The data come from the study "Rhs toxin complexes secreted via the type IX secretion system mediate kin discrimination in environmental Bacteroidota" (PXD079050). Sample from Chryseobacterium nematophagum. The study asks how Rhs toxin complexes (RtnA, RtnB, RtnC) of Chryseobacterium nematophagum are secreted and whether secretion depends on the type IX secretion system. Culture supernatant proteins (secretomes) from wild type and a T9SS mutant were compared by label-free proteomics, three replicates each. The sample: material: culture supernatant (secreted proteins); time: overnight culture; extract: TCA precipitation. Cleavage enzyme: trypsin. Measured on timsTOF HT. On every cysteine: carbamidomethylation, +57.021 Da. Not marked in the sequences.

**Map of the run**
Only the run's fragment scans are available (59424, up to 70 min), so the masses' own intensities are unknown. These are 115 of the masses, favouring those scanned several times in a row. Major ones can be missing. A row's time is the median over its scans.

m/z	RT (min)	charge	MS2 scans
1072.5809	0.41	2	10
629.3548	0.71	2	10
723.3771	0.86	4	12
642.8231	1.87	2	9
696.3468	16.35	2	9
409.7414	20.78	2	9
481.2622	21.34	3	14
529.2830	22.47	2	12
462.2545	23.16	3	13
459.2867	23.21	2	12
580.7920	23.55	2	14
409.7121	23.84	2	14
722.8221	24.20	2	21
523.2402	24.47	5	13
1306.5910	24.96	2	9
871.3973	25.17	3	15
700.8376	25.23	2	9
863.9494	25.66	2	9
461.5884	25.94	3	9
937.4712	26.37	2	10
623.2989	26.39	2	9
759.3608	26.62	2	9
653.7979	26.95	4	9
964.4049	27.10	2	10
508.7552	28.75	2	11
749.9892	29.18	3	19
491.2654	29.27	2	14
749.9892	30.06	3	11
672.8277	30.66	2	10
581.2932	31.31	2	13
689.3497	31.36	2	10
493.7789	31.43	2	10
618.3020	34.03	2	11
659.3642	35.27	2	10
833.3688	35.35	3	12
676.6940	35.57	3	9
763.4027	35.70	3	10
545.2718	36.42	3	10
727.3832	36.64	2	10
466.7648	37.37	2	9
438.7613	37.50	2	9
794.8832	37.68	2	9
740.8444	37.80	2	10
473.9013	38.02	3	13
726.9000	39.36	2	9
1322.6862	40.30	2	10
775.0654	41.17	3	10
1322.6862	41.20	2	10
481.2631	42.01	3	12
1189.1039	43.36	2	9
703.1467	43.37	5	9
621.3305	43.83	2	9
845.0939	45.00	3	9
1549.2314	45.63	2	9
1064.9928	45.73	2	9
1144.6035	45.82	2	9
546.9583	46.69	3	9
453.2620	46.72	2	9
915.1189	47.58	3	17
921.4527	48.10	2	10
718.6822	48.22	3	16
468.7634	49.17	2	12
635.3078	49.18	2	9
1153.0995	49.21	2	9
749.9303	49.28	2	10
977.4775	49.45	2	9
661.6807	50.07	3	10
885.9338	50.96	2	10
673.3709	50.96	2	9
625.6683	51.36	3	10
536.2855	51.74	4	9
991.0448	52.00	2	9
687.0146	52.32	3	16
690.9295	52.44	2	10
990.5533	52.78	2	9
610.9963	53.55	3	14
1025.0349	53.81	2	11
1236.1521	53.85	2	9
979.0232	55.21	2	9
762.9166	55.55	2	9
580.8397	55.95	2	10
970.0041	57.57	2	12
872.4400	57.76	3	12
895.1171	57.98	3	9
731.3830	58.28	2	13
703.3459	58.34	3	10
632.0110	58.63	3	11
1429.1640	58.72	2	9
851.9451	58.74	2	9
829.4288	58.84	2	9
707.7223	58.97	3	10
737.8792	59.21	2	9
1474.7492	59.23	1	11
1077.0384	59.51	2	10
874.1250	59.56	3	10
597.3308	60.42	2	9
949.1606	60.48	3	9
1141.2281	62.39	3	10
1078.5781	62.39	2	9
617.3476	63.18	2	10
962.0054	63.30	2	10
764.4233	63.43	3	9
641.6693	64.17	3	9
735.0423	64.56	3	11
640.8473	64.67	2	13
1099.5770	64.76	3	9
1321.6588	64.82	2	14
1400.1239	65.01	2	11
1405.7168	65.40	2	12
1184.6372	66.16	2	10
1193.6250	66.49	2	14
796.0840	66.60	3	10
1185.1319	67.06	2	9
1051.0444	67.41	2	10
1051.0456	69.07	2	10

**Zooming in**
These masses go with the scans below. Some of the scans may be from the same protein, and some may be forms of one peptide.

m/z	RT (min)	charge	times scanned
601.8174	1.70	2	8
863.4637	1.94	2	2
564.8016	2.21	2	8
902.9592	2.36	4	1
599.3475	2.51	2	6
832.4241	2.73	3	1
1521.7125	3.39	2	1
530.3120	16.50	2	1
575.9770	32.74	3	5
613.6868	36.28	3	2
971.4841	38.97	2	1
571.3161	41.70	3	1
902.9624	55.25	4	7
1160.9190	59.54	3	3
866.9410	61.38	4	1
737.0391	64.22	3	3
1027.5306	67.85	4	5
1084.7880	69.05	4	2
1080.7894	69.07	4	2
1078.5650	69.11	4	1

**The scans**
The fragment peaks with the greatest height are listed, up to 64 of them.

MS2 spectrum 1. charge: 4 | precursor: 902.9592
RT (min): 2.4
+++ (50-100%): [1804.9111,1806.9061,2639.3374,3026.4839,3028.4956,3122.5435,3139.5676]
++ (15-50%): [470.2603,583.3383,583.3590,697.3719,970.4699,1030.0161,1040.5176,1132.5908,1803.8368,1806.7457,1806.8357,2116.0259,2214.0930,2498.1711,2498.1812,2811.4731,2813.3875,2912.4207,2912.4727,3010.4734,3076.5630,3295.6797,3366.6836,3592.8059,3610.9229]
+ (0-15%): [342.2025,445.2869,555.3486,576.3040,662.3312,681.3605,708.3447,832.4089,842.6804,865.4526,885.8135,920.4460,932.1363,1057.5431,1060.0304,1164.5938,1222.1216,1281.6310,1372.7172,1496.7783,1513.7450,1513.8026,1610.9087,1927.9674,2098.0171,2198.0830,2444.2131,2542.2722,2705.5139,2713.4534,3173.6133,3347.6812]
Best hit: IEAGVINTGDPVDIVGMGDEKLTSTITGVEM(ox)FRK (prob. 85%)
Matched peaks:
m/z 1927.9674: y17
m/z 1030.0161: y18²⁺
m/z 2116.0259: y19
m/z 1164.5938: y21²⁺
m/z 1222.1216: y22²⁺
m/z 2542.2722: y23
m/z 2639.3374: y24
m/z 2912.4207: y27
m/z 3026.4839: y28
m/z 1513.7450: y28²⁺
m/z 3139.5676: y29
m/z 3295.6797: y31
m/z 3366.6836: y32
m/z 470.2603: b5
m/z 583.3383: b6
m/z 970.4699: b10
m/z 1281.6310: b13
m/z 708.3447: y5-H2O
m/z 2098.0171: y19-H2O
m/z 2198.0830: y20-NH3
m/z 3122.5435: y29-NH3
m/z 555.3486: a6
m/z 1804.9111: precursor²⁺

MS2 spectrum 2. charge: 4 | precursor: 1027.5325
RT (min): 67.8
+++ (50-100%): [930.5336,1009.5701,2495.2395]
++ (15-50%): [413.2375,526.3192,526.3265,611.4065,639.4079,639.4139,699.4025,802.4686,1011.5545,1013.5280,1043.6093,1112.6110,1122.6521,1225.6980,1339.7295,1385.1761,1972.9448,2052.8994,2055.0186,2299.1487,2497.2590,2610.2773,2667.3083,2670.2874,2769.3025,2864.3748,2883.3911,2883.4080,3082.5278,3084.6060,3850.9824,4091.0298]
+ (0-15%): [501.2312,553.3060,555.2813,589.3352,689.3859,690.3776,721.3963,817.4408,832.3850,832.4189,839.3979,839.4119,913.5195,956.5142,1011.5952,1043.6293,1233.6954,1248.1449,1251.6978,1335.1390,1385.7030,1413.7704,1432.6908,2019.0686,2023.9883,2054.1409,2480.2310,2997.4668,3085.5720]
Best hit: GTVATGRIEAGVINTGDPVDIVGMGDEKLTSTITGVEMFR (prob. 90%)
Matched peaks:
m/z 839.4119: y7
m/z 2299.1487: y21
m/z 2495.2395: y23
m/z 1248.1449: y23²⁺
m/z 832.4189: y23³⁺
m/z 2610.2773: y24
m/z 2667.3083: y25
m/z 956.5142: b10
m/z 1013.5280: b11
m/z 1112.6110: b12
m/z 1225.6980: b13
m/z 1339.7295: b14
m/z 2864.3748: y27-H2O
m/z 1432.6908: y27-H2O²⁺
m/z 2019.0686: b21-H2O
Likely co-fragmented peptide: ALLDILYQIPNVPNELVK, charge 2, m/z 1026.59; its peaks: b4 413.2375, b5 526.3265, b6 639.4079, y6 699.4025, b7 802.4686, b8 930.5336, y9 1009.5701, b9 1043.6093, y10 1122.6521, y12 1413.7704

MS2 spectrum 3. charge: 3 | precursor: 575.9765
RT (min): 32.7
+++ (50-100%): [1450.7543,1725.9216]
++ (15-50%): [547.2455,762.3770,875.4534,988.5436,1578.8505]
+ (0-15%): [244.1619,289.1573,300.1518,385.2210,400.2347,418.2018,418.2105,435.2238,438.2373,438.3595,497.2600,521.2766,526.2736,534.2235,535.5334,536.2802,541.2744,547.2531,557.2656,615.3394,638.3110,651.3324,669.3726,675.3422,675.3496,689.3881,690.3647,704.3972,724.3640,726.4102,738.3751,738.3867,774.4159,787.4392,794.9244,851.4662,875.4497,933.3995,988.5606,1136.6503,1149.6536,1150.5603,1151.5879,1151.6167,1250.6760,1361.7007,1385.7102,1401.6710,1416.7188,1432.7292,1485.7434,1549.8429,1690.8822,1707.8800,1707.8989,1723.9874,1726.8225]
Best hit: FKAEVYILSKEEGGR (prob. 99%)
Matched peaks:
m/z 289.1573: y3
m/z 418.2018: y4
m/z 547.2455: y5
m/z 675.3422: y6
m/z 762.3770: y7
m/z 875.4534: y8
m/z 438.2373: y8²⁺
m/z 988.5436: y9
m/z 1151.6167: y10
m/z 1250.6760: y11
m/z 690.3647: y12²⁺
m/z 1450.7543: y13
m/z 1578.8505: y14
m/z 738.3867: b6
m/z 851.4662: b7
m/z 1361.7007: y12-H2O
m/z 1432.7292: y13-H2O
m/z 1725.9216: precursor

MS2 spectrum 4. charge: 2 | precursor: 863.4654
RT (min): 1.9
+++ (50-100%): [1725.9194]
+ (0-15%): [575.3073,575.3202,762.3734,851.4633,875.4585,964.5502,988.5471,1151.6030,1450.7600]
Same neutral mass as scan 3, at another charge, but 31 min earlier. Recurring here: scan 3's b7, y7, y8, y9, y10 and y13.
Best hit: FKAEVYILSKEEGGR (prob. 90%)
Matched peaks:
m/z 762.3734: y7
m/z 875.4585: y8
m/z 988.5471: y9
m/z 1151.6030: y10
m/z 1450.7600: y13
m/z 575.3202: b5
m/z 851.4633: b7
m/z 964.5502: b8
m/z 1725.9194: precursor

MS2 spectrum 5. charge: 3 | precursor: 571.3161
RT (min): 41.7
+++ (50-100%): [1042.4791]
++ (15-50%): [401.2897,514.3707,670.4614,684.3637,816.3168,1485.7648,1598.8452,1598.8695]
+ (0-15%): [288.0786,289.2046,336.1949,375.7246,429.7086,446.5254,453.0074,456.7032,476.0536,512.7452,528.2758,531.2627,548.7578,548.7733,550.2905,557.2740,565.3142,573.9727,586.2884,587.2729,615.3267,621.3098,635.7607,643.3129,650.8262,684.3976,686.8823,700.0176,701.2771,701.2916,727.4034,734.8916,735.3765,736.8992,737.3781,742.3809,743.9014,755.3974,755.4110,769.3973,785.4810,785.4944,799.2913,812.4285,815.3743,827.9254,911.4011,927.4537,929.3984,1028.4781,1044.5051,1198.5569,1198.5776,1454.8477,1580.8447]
Best hit: ILDRGEAGDN(deam)VGLLLR (prob. 99%)
Matched peaks:
m/z 401.2897: y3
m/z 514.3707: y4
m/z 670.4614: y6
m/z 785.4944: y7
m/z 1485.7648: y14
m/z 1598.8452: y15
m/z 684.3637: b6
m/z 755.4110: b7
m/z 812.4285: b8
m/z 927.4537: b9
m/z 1042.4791: b10
m/z 1198.5776: b12
m/z 1580.8447: y15-H2O
m/z 512.7452: b10-H2O²⁺
m/z 565.3142: precursor-H2O³⁺

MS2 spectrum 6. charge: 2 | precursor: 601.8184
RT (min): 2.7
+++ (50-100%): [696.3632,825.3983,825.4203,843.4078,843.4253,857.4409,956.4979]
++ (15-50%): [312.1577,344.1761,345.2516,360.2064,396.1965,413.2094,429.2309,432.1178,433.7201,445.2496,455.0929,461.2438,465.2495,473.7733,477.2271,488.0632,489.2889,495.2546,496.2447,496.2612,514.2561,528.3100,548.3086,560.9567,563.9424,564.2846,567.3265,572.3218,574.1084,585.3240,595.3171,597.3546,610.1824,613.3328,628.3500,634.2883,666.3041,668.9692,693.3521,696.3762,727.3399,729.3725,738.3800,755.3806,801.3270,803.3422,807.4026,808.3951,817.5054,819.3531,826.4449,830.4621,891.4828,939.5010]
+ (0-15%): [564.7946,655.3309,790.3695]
Best hit: TVGAGQVTEILD (prob. 90%)
Matched peaks:
m/z 360.2064: y3
m/z 514.2561: b6
m/z 613.3328: b7
m/z 843.4253: b9
m/z 956.4979: b10
m/z 857.4409: y8-NH3
m/z 496.2447: b6-H2O
m/z 595.3171: b7-H2O
m/z 696.3632: b8-H2O
m/z 825.4203: b9-H2O

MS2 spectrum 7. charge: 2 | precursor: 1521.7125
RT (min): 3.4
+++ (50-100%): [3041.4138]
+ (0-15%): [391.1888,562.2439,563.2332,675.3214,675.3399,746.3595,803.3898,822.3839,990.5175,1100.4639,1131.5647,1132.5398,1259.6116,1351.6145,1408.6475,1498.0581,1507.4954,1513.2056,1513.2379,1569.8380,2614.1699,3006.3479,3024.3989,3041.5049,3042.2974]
Best hit: DLLSTYEYDGDN(deam)SPVIQGSALGALNGDEK (prob. 70%) or DLLSTYEYDGDNSPVIQGSALGALNGDEK via the M+1 peak (prob. 5%)
Matched peaks (first sequence):
m/z 391.1888: y3
m/z 562.2439: y5
m/z 675.3399: y6
m/z 746.3595: y7
m/z 803.3898: y8
m/z 1131.5647: y12
m/z 1259.6116: y13
m/z 2614.1699: y25
m/z 822.3839: b7
m/z 1100.4639: b9
m/z 1513.2056: precursor-NH3²⁺

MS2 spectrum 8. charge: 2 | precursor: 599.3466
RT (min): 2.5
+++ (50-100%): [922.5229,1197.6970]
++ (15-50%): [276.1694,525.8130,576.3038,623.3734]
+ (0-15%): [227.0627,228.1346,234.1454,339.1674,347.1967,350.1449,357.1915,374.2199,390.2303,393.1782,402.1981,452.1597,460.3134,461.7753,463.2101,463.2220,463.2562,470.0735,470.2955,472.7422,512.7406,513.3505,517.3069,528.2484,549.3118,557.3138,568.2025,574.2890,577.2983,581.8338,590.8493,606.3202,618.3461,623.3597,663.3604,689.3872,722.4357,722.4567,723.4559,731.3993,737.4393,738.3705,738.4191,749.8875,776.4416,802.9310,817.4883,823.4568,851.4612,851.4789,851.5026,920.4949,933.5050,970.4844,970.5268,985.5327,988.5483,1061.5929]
Compared with scan 3, this peptide measures about 528.23 Da lighter. Recurring here: scan 3's b6 and b7. Moved by the same mass: that scan's y7 to 234.1454 (y2 here), y9 to 460.3134 (y4 here), y10 to 623.3734 (y5 here), y11 to 722.4357 (y6 here), y13 to 922.5229 (y8 here).
Best hit: FKAEVYILSK (prob. 99%)
Matched peaks:
m/z 234.1454: y2
m/z 460.3134: y4
m/z 623.3734: y5
m/z 722.4357: y6
m/z 851.4789: y7
m/z 922.5229: y8
m/z 525.8130: y9²⁺
m/z 276.1694: b2
m/z 738.3705: b6
m/z 851.4612: b7
m/z 517.3069: y9-NH3²⁺
m/z 557.3138: b5-H2O

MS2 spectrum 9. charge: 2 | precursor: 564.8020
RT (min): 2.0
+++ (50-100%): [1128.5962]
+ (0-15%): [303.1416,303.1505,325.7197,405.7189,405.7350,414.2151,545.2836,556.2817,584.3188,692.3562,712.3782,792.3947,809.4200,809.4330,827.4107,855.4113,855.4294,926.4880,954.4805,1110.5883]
Best hit: YRPQFYVR (prob. 99%)
Matched peaks:
m/z 584.3188: y4
m/z 712.3782: y5
m/z 809.4330: y6
m/z 545.2836: b4
m/z 692.3562: b5
m/z 855.4113: b6
m/z 954.4805: b7
m/z 792.3947: y6-NH3
m/z 303.1416: b2-NH3
m/z 926.4880: a7
m/z 556.2817: precursor-NH3²⁺
m/z 1128.5962: precursor

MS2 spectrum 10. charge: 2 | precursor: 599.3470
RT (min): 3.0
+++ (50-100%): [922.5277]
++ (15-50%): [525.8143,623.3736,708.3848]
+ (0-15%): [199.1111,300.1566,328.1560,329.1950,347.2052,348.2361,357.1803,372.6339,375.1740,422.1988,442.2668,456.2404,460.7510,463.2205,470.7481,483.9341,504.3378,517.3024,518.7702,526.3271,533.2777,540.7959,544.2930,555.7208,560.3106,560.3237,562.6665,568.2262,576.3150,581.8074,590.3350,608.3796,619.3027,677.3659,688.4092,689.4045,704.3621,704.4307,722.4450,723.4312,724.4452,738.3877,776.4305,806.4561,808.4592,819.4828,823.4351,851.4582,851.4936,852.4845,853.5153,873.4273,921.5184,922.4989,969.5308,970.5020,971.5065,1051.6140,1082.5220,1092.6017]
The same precursor as scan 8 and at about the same time. Shared peaks include that scan's b6, b7, y5, y6, y7, y8 and y9²⁺.
Best hit: FKAEVYILSK (prob. 99%)
Matched peaks:
m/z 623.3736: y5
m/z 722.4450: y6
m/z 851.4936: y7
m/z 922.5277: y8
m/z 525.8143: y9²⁺
m/z 347.2052: b3
m/z 738.3877: b6
m/z 851.4582: b7
m/z 704.4307: y6-H2O
m/z 517.3024: y9-NH3²⁺
m/z 329.1950: b3-H2O
m/z 590.3350: precursor-H2O²⁺
m/z 300.1566: internal AEV
m/z 463.2205: internal AEVY

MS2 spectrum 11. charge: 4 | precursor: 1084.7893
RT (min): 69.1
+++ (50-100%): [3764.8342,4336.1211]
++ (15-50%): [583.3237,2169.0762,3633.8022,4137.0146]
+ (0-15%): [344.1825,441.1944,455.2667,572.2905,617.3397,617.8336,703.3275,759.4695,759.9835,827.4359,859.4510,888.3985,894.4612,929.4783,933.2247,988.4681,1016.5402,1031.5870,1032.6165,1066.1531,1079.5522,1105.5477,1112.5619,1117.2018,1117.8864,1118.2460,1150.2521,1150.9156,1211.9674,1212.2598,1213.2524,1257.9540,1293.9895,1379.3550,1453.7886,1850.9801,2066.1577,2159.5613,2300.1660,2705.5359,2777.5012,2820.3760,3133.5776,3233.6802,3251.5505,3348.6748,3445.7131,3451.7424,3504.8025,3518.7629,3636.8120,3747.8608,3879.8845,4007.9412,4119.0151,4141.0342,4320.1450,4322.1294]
Best hit: TVEELMDAVDTWIEQPVRDQDKPFLM(ox)PIEDVFSITGR (prob. 90%)
Matched peaks:
m/z 894.4612: y8
m/z 617.3397: y11²⁺
m/z 1112.5619: y19²⁺
m/z 859.4510: y22³⁺
m/z 3233.6802: y27
m/z 3348.6748: y28
m/z 3518.7629: y30
m/z 3633.8022: y31
m/z 3764.8342: y32
m/z 1379.3550: y35³⁺
m/z 572.2905: b5
m/z 703.3275: b6
m/z 988.4681: b9
m/z 3747.8608: y32-NH3
m/z 4119.0151: y35-NH3
m/z 441.1944: b4-H2O
m/z 4336.1211: precursor

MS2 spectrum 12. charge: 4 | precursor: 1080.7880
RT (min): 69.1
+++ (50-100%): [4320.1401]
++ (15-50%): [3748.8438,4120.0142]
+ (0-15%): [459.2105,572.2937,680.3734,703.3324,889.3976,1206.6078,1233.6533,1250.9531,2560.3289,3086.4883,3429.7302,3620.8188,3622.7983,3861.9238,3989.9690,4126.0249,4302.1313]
Compared with scan 11, this peptide measures about 16.01 Da lighter. Shared peaks include that scan's b5 and b6. Moved by the same mass: scan 11's y32 to 3748.8438.
Best hit: TVEELMDAVDTWIEQPVRDQDKPFLMPIEDVFSITGR (prob. 60%)
Matched peaks:
m/z 680.3734: y6
m/z 1233.6533: y11
m/z 2560.3289: y22
m/z 1206.6078: y31³⁺
m/z 3748.8438: y32
m/z 3861.9238: y33
m/z 4120.0142: y35
m/z 459.2105: b4
m/z 572.2937: b5
m/z 703.3324: b6
m/z 889.3976: b8
m/z 4320.1401: precursor

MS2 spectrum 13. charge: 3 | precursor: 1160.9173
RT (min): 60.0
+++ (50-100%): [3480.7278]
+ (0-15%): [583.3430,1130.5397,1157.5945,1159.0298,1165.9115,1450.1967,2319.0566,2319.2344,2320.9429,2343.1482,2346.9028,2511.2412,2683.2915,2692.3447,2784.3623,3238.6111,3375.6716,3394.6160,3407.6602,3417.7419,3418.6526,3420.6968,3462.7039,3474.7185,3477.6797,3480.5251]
Best hit: IEAGVINTGDPVDIVGM(ox)GDEKLTSTITGVEMFR (prob. 30%) or IEAGVINTGDPVDIVGMGDEKLTSTITGVEM(ox)FR (prob. 25%)
Matched peaks (first sequence):
m/z 2511.2412: y23
m/z 2683.2915: y25
m/z 2784.3623: y26
m/z 3238.6111: y31
m/z 583.3430: b6
m/z 3480.7278: precursor

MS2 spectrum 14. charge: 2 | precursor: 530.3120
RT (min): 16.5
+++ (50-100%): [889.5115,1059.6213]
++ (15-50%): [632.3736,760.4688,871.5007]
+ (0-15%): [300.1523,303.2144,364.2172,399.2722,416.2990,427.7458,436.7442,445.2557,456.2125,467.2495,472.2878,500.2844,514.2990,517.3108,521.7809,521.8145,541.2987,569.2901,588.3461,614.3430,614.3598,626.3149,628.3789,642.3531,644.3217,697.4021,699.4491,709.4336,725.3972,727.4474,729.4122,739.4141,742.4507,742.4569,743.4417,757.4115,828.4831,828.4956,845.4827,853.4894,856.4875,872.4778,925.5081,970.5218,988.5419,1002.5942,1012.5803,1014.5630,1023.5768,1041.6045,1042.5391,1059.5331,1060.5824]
Best hit: GIEKTDIKR (prob. 99%)
Matched peaks:
m/z 303.2144: y2
m/z 416.2990: y3
m/z 632.3736: y5
m/z 760.4688: y6
m/z 889.5115: y7
m/z 445.2557: y7²⁺
m/z 1002.5942: y8
m/z 300.1523: b3
m/z 644.3217: b6
m/z 757.4115: b7
m/z 399.2722: y3-NH3
m/z 514.2990: y4-NH3
m/z 614.3598: y5-H2O
m/z 742.4569: y6-H2O
m/z 743.4417: y6-NH3
m/z 871.5007: y7-H2O
m/z 872.4778: y7-NH3
m/z 436.7442: y7-NH3²⁺
m/z 626.3149: b6-H2O
m/z 729.4122: a7
m/z 1059.6213: precursor

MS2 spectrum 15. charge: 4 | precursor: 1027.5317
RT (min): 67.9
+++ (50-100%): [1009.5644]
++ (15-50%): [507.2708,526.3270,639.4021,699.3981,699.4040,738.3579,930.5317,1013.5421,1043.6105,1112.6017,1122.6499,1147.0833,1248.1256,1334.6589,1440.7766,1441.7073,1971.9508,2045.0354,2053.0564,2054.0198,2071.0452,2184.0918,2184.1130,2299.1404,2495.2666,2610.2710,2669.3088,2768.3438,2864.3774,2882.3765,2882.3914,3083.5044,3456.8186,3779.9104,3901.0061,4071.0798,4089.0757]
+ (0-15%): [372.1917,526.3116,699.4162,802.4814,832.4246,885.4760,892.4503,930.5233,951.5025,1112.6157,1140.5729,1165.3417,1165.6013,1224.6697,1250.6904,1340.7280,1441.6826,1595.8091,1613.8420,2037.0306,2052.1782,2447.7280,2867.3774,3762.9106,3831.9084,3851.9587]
Same precursor as scan 2 and at about the same time. Recurring here: that scan's b11, b12, y21, y23, y23²⁺, y23³⁺ and y24.
Best hit: GTVATGRIEAGVINTGDPVDIVGMGDEKLTSTITGVEMFR (prob. 90%)
Matched peaks:
m/z 738.3579: y6
m/z 1140.5729: y10
m/z 892.4503: y16²⁺
m/z 1971.9508: y18
m/z 2071.0452: y19
m/z 2184.1130: y20
m/z 2299.1404: y21
m/z 2495.2666: y23
m/z 1248.1256: y23²⁺
m/z 832.4246: y23³⁺
m/z 2610.2710: y24
m/z 2768.3438: y26
m/z 2882.3914: y27
m/z 1441.7073: y27²⁺
m/z 885.4760: b9
m/z 1013.5421: b11
m/z 507.2708: b11²⁺
m/z 1112.6017: b12
m/z 1440.7766: b15
m/z 2037.0306: b21
m/z 2054.0198: y19-NH3
m/z 2864.3774: y27-H2O
m/z 3831.9084: y37-H2O
m/z 1595.8091: b17-NH3
Likely co-fragmented peptide: ALLDILYQIPNVPNELVK, charge 2, m/z 1026.59; its peaks: b5 526.3270, y6 699.4040, b8 930.5317, y9 1009.5644, b9 1043.6105, y10 1122.6499

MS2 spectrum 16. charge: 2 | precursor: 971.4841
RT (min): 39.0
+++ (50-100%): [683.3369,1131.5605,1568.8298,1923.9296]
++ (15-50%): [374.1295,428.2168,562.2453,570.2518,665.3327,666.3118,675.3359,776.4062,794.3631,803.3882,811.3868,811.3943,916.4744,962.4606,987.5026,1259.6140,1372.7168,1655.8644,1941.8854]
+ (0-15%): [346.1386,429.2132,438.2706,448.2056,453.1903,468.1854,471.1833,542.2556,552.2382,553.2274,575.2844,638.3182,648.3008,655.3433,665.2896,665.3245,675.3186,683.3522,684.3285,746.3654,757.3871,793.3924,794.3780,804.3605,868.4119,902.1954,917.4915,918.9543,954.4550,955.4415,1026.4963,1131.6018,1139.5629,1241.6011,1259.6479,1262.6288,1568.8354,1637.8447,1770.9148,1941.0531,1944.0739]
Best hit: GDNSPVIQGSALGALNGDEK (prob. 99%)
Matched peaks:
m/z 448.2056: y4
m/z 562.2453: y5
m/z 675.3359: y6
m/z 746.3654: y7
m/z 803.3882: y8
m/z 916.4744: y9
m/z 987.5026: y10
m/z 1131.5605: y12
m/z 1259.6140: y13
m/z 1372.7168: y14
m/z 1568.8298: y16
m/z 1655.8644: y17
m/z 374.1295: b4
m/z 471.1833: b5
m/z 570.2518: b6
m/z 683.3369: b7
m/z 811.3943: b8
m/z 868.4119: b9
m/z 955.4415: b10
m/z 1026.4963: b11
m/z 1139.5629: b12
m/z 1241.6011: y13-H2O
m/z 776.4062: y16-NH3²⁺
m/z 1637.8447: y17-H2O
m/z 552.2382: b6-H2O
m/z 553.2274: b6-NH3
m/z 665.3245: b7-H2O
m/z 666.3118: b7-NH3
m/z 793.3924: b8-H2O
m/z 794.3631: b8-NH3
m/z 346.1386: a4
m/z 542.2556: a6
m/z 655.3433: a7
m/z 962.4606: precursor-H2O²⁺
m/z 438.2706: internal PVIQ

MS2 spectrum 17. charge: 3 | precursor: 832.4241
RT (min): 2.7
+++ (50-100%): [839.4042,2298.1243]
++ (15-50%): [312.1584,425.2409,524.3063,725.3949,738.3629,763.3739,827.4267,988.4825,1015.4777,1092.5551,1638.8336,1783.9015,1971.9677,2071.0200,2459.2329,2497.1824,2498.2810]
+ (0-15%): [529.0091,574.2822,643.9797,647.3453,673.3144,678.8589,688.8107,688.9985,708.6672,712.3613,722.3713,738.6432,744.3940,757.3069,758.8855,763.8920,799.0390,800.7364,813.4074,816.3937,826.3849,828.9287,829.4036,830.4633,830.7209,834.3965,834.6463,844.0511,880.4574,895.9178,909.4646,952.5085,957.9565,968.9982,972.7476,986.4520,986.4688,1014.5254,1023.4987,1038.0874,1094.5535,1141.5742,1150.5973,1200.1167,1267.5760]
Relative to scan 15, the neutral mass is about 1611.85 Da lighter. The peaks in common include scan 15's y6, y18 and y19.
Best hit: PVDIVGMGDEKLTSTITGVEMFR (prob. 90%)
Matched peaks:
m/z 738.3629: y6
m/z 839.4042: y7
m/z 952.5085: y8
m/z 1783.9015: y16
m/z 957.9565: y17²⁺
m/z 1971.9677: y18
m/z 986.4688: y18²⁺
m/z 2071.0200: y19
m/z 1092.5551: y20²⁺
m/z 312.1584: b3
m/z 425.2409: b4
m/z 524.3063: b5
m/z 712.3613: b7
m/z 1141.5742: b11
m/z 828.9287: b16²⁺
m/z 763.3739: b15-H2O²⁺
m/z 1638.8336: b16-H2O

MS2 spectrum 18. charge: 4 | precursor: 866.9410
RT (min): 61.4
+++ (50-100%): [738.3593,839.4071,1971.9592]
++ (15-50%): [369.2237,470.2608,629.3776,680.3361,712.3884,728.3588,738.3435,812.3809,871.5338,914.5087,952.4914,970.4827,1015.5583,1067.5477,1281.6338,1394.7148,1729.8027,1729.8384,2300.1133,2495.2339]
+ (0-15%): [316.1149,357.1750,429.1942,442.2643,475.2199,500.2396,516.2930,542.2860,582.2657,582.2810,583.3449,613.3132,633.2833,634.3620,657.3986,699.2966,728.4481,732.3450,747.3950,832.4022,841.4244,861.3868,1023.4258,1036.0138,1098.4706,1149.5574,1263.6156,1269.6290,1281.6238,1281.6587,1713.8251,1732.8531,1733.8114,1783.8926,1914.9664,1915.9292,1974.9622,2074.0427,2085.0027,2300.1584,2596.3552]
Against scan 15, the neutral mass is about 642.36 Da lighter. Recurring here: scan 15's y6, y18 and y23.
Best hit: IEAGVINTGDPVDIVGMGDEKLTSTITGVEMFR (prob. 90%)
Matched peaks:
m/z 582.2657: y4
m/z 738.3593: y6
m/z 839.4071: y7
m/z 952.4914: y8
m/z 1783.8926: y16
m/z 1971.9592: y18
m/z 1036.0138: y19²⁺
m/z 2495.2339: y23
m/z 470.2608: b5
m/z 583.3449: b6
m/z 970.4827: b10
m/z 1281.6338: b13
m/z 1394.7148: b14
m/z 1263.6156: b13-H2O
m/z 442.2643: a5
m/z 357.1750: internal EAGV

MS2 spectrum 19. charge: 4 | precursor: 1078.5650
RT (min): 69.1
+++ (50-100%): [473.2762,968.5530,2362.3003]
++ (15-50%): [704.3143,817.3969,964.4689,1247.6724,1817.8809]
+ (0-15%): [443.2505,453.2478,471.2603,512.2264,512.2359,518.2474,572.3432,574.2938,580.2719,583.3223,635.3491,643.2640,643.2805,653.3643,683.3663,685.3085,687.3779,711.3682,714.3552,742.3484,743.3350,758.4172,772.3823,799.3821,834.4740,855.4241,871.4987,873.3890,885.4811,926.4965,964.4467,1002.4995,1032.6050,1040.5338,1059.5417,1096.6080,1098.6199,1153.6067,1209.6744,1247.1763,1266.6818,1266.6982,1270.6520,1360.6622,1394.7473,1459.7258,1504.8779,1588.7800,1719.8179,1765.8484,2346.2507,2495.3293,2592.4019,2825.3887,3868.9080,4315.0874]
Best hit: TTDVTGEIFLPEGVEMVMPGDNLTITVELLQPIALNDGLR (prob. 90%)
Matched peaks:
m/z 574.2938: y5
m/z 687.3779: y6
m/z 758.4172: y7
m/z 871.4987: y8
m/z 968.5530: y9
m/z 1096.6080: y10
m/z 2362.3003: y22
m/z 1247.1763: y23²⁺
m/z 2592.4019: y24
m/z 518.2474: b5
m/z 704.3143: b7
m/z 817.3969: b8
m/z 964.4689: b9
m/z 1360.6622: b13
m/z 1459.7258: b14
m/z 1588.7800: b15
m/z 1719.8179: b16
m/z 799.3821: b8-H2O
m/z 1059.5417: b10-H2O
m/z 443.2505: internal ITVE
m/z 512.2359: internal PEGVE
m/z 643.2805: internal PEGVEM
m/z 1247.6724: y23²⁺ 13C

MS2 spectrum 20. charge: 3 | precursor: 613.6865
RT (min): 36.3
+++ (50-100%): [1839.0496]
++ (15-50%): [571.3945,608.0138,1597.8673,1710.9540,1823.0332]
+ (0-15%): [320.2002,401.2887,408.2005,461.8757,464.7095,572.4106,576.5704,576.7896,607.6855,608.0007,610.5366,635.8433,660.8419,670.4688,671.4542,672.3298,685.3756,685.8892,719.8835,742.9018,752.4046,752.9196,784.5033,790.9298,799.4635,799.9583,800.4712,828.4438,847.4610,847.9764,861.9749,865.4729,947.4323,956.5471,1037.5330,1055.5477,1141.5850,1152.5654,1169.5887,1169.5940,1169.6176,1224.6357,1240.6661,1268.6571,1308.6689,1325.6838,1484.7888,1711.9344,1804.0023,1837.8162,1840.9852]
Relative to scan 5, the neutral mass is about 127.11 Da heavier. Shared peaks include scan 5's y3 and y6. Shifted by that mass: that scan's b10 to 1169.5887 (b11 here), b12 to 1325.6838 (b13 here).
Best hit: KILDRGEAGDNVGLLLR (prob. 99%)
Matched peaks:
m/z 401.2887: y3
m/z 571.3945: y5
m/z 670.4688: y6
m/z 784.5033: y7
m/z 956.5471: y9
m/z 685.3756: y13²⁺
m/z 1484.7888: y14
m/z 742.9018: y14²⁺
m/z 1597.8673: y15
m/z 1710.9540: y16
m/z 1055.5477: b10
m/z 1169.5887: b11
m/z 1268.6571: b12
m/z 1325.6838: b13
m/z 719.8835: b14²⁺
m/z 790.9298: y15-NH3²⁺
m/z 847.4610: y16-NH3²⁺
m/z 1037.5330: b10-H2O
m/z 1152.5654: b11-NH3
m/z 576.7896: b11-NH3²⁺
m/z 1308.6689: b13-NH3
m/z 1240.6661: a12
m/z 607.6855: precursor-H2O³⁺
m/z 608.0138: precursor-NH3³⁺
m/z 1839.0496: precursor

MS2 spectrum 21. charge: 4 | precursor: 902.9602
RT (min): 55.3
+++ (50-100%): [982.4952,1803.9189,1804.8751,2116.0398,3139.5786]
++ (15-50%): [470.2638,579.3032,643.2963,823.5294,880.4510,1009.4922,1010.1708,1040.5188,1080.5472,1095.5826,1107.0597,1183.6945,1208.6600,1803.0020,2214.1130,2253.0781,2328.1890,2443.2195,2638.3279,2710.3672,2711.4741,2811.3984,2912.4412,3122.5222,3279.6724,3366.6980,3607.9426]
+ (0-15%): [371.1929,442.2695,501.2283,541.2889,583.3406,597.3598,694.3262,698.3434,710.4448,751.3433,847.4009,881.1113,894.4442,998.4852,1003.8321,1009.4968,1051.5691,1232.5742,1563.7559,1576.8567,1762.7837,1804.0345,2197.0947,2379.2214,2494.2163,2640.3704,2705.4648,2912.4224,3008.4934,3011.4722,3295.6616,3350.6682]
The same precursor as scan 1, but 53 min later. Recurring here: scan 1's b5, b6, y19, y27, y29, y31 and y32.
Best hit: IEAGVINTGDPVDIVGMGDEKLTSTITGVEM(ox)FRK (prob. 60%) or IEAGVINTGDPVDIVGM(ox)GDEKLTSTITGVEMFRK (prob. 25%)
Matched peaks (first sequence):
m/z 2116.0398: y19
m/z 2328.1890: y21
m/z 2443.2195: y22
m/z 880.4510: y24³⁺
m/z 2811.3984: y26
m/z 2912.4412: y27
m/z 1009.4968: y28³⁺
m/z 3139.5786: y29
m/z 3295.6616: y31
m/z 3366.6980: y32
m/z 371.1929: b4
m/z 470.2638: b5
m/z 583.3406: b6
m/z 2197.0947: y20-H2O
m/z 2379.2214: y22-CH4SO
m/z 3008.4934: y28-H2O
m/z 3122.5222: y29-NH3
m/z 2710.3672: b27-NH3
m/z 442.2695: a5

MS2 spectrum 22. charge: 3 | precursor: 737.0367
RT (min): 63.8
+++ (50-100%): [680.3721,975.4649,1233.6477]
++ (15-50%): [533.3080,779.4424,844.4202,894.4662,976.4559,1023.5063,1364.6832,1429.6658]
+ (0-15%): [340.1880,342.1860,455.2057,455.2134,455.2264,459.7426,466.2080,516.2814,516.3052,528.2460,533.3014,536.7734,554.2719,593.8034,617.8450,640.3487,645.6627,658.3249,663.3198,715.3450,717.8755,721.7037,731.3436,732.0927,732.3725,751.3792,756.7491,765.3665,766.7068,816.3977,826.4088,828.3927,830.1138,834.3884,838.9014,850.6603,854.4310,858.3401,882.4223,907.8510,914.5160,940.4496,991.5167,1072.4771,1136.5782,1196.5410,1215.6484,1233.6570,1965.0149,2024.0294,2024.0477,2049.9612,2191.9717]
Best hit: DQDKPFLMPIEDVFSITGR via the M+1 peak (prob. 90%)
Matched peaks:
m/z 533.3014: y5
m/z 680.3721: y6
m/z 779.4424: y7
m/z 894.4662: y8
m/z 1023.5063: y9
m/z 1136.5782: y10
m/z 1233.6477: y11
m/z 1364.6832: y12
m/z 1965.0149: y17
m/z 731.3436: b6
m/z 844.4202: b7
m/z 975.4649: b8
m/z 1429.6658: b12
m/z 715.3450: b12²⁺
m/z 516.2814: y5-NH3
m/z 1215.6484: y11-H2O
m/z 826.4088: b7-H2O
m/z 528.2460: b9-NH3²⁺
m/z 340.1880: internal PIE
m/z 342.1860: internal LMP
m/z 455.2134: internal PIED

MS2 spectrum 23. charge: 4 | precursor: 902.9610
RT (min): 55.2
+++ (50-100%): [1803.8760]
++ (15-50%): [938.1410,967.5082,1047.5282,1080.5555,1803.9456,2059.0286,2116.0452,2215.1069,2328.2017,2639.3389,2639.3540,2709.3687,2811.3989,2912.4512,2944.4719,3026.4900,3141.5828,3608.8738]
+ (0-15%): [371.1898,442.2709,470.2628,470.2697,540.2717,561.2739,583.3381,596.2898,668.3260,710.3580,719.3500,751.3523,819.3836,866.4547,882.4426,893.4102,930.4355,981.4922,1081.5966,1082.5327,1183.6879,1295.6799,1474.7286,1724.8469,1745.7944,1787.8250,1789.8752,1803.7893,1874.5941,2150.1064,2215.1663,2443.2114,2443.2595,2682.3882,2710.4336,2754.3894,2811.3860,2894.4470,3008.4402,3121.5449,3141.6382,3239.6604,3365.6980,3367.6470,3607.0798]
Same precursor as scan 1, but 53 min later. A modification may sit on another residue here, which would move the fragments between the two sites. Recurring here: scan 1's b5, b6, y19, y24, y27 and y28.
Best hit: IEAGVINTGDPVDIVGM(ox)GDEKLTSTITGVEMFRK (prob. 90%)
Matched peaks:
m/z 710.3580: y5
m/z 866.4547: y7
m/z 967.5082: y8
m/z 2059.0286: y18
m/z 2116.0452: y19
m/z 2215.1069: y20
m/z 2328.2017: y21
m/z 2443.2114: y22
m/z 2639.3389: y24
m/z 2754.3894: y25
m/z 2811.3860: y26
m/z 2912.4512: y27
m/z 3026.4900: y28
m/z 371.1898: b4
m/z 470.2628: b5
m/z 583.3381: b6
m/z 2894.4470: y27-H2O
m/z 3008.4402: y28-H2O
m/z 3121.5449: y29-H2O
m/z 3141.5828: b31-H2O

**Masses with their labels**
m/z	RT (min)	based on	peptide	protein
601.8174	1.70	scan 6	TVGAGQVTEILD	tuf
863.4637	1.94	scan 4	FKAEVYILSKEEGGR	tuf
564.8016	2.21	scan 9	YRPQFYVR	tuf
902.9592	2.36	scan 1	IEAGVINTGDPVDIVGMGDEKLTSTITGVEM(ox)FRK	tuf
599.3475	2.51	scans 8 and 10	FKAEVYILSK	tuf
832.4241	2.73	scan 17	PVDIVGMGDEKLTSTITGVEMFR	tuf
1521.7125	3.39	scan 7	DLLSTYEYDGDN(deam)SPVIQGSALGALNGDEK (uncertain)	tuf, if the peptide is right
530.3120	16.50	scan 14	GIEKTDIKR	tuf
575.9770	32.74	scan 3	FKAEVYILSKEEGGR	tuf
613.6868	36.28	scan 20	KILDRGEAGDNVGLLLR	tuf
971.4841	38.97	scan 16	GDNSPVIQGSALGALNGDEK	tuf
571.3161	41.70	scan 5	ILDRGEAGDN(deam)VGLLLR	tuf
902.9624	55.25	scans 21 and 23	IEAGVINTGDPVDIVGM(ox)GDEKLTSTITGVEMFRK	tuf
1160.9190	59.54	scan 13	IEAGVINTGDPVDIVGM(ox)GDEKLTSTITGVEMFR (only a guess)	tuf, if the peptide is right
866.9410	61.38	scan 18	IEAGVINTGDPVDIVGMGDEKLTSTITGVEMFR	tuf
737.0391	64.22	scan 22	DQDKPFLMPIEDVFSITGR via the M+1 peak	tuf
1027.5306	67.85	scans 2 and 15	GTVATGRIEAGVINTGDPVDIVGMGDEKLTSTITGVEMFR	tuf
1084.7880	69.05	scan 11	TVEELMDAVDTWIEQPVRDQDKPFLM(ox)PIEDVFSITGR	tuf
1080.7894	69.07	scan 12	TVEELMDAVDTWIEQPVRDQDKPFLMPIEDVFSITGR (uncertain)	tuf, if the peptide is right
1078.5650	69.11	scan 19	TTDVTGEIFLPEGVEMVMPGDNLTITVELLQPIALNDGLR	tuf

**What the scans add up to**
- Scans 1, 2, 3, 4, 5, 6, 8, 9, 10, 11, 14, 15, 16, 17, 18, 19, 20, 21, 22 and 23: 15 peptides of Elongation factor Tu (tuf, A0A3M7L765). These scans cover residues 165-184, 188-290, 306-320, 328-375 and 384-395 of its 395 residues. Scans 7, 12 and 13 may belong here too.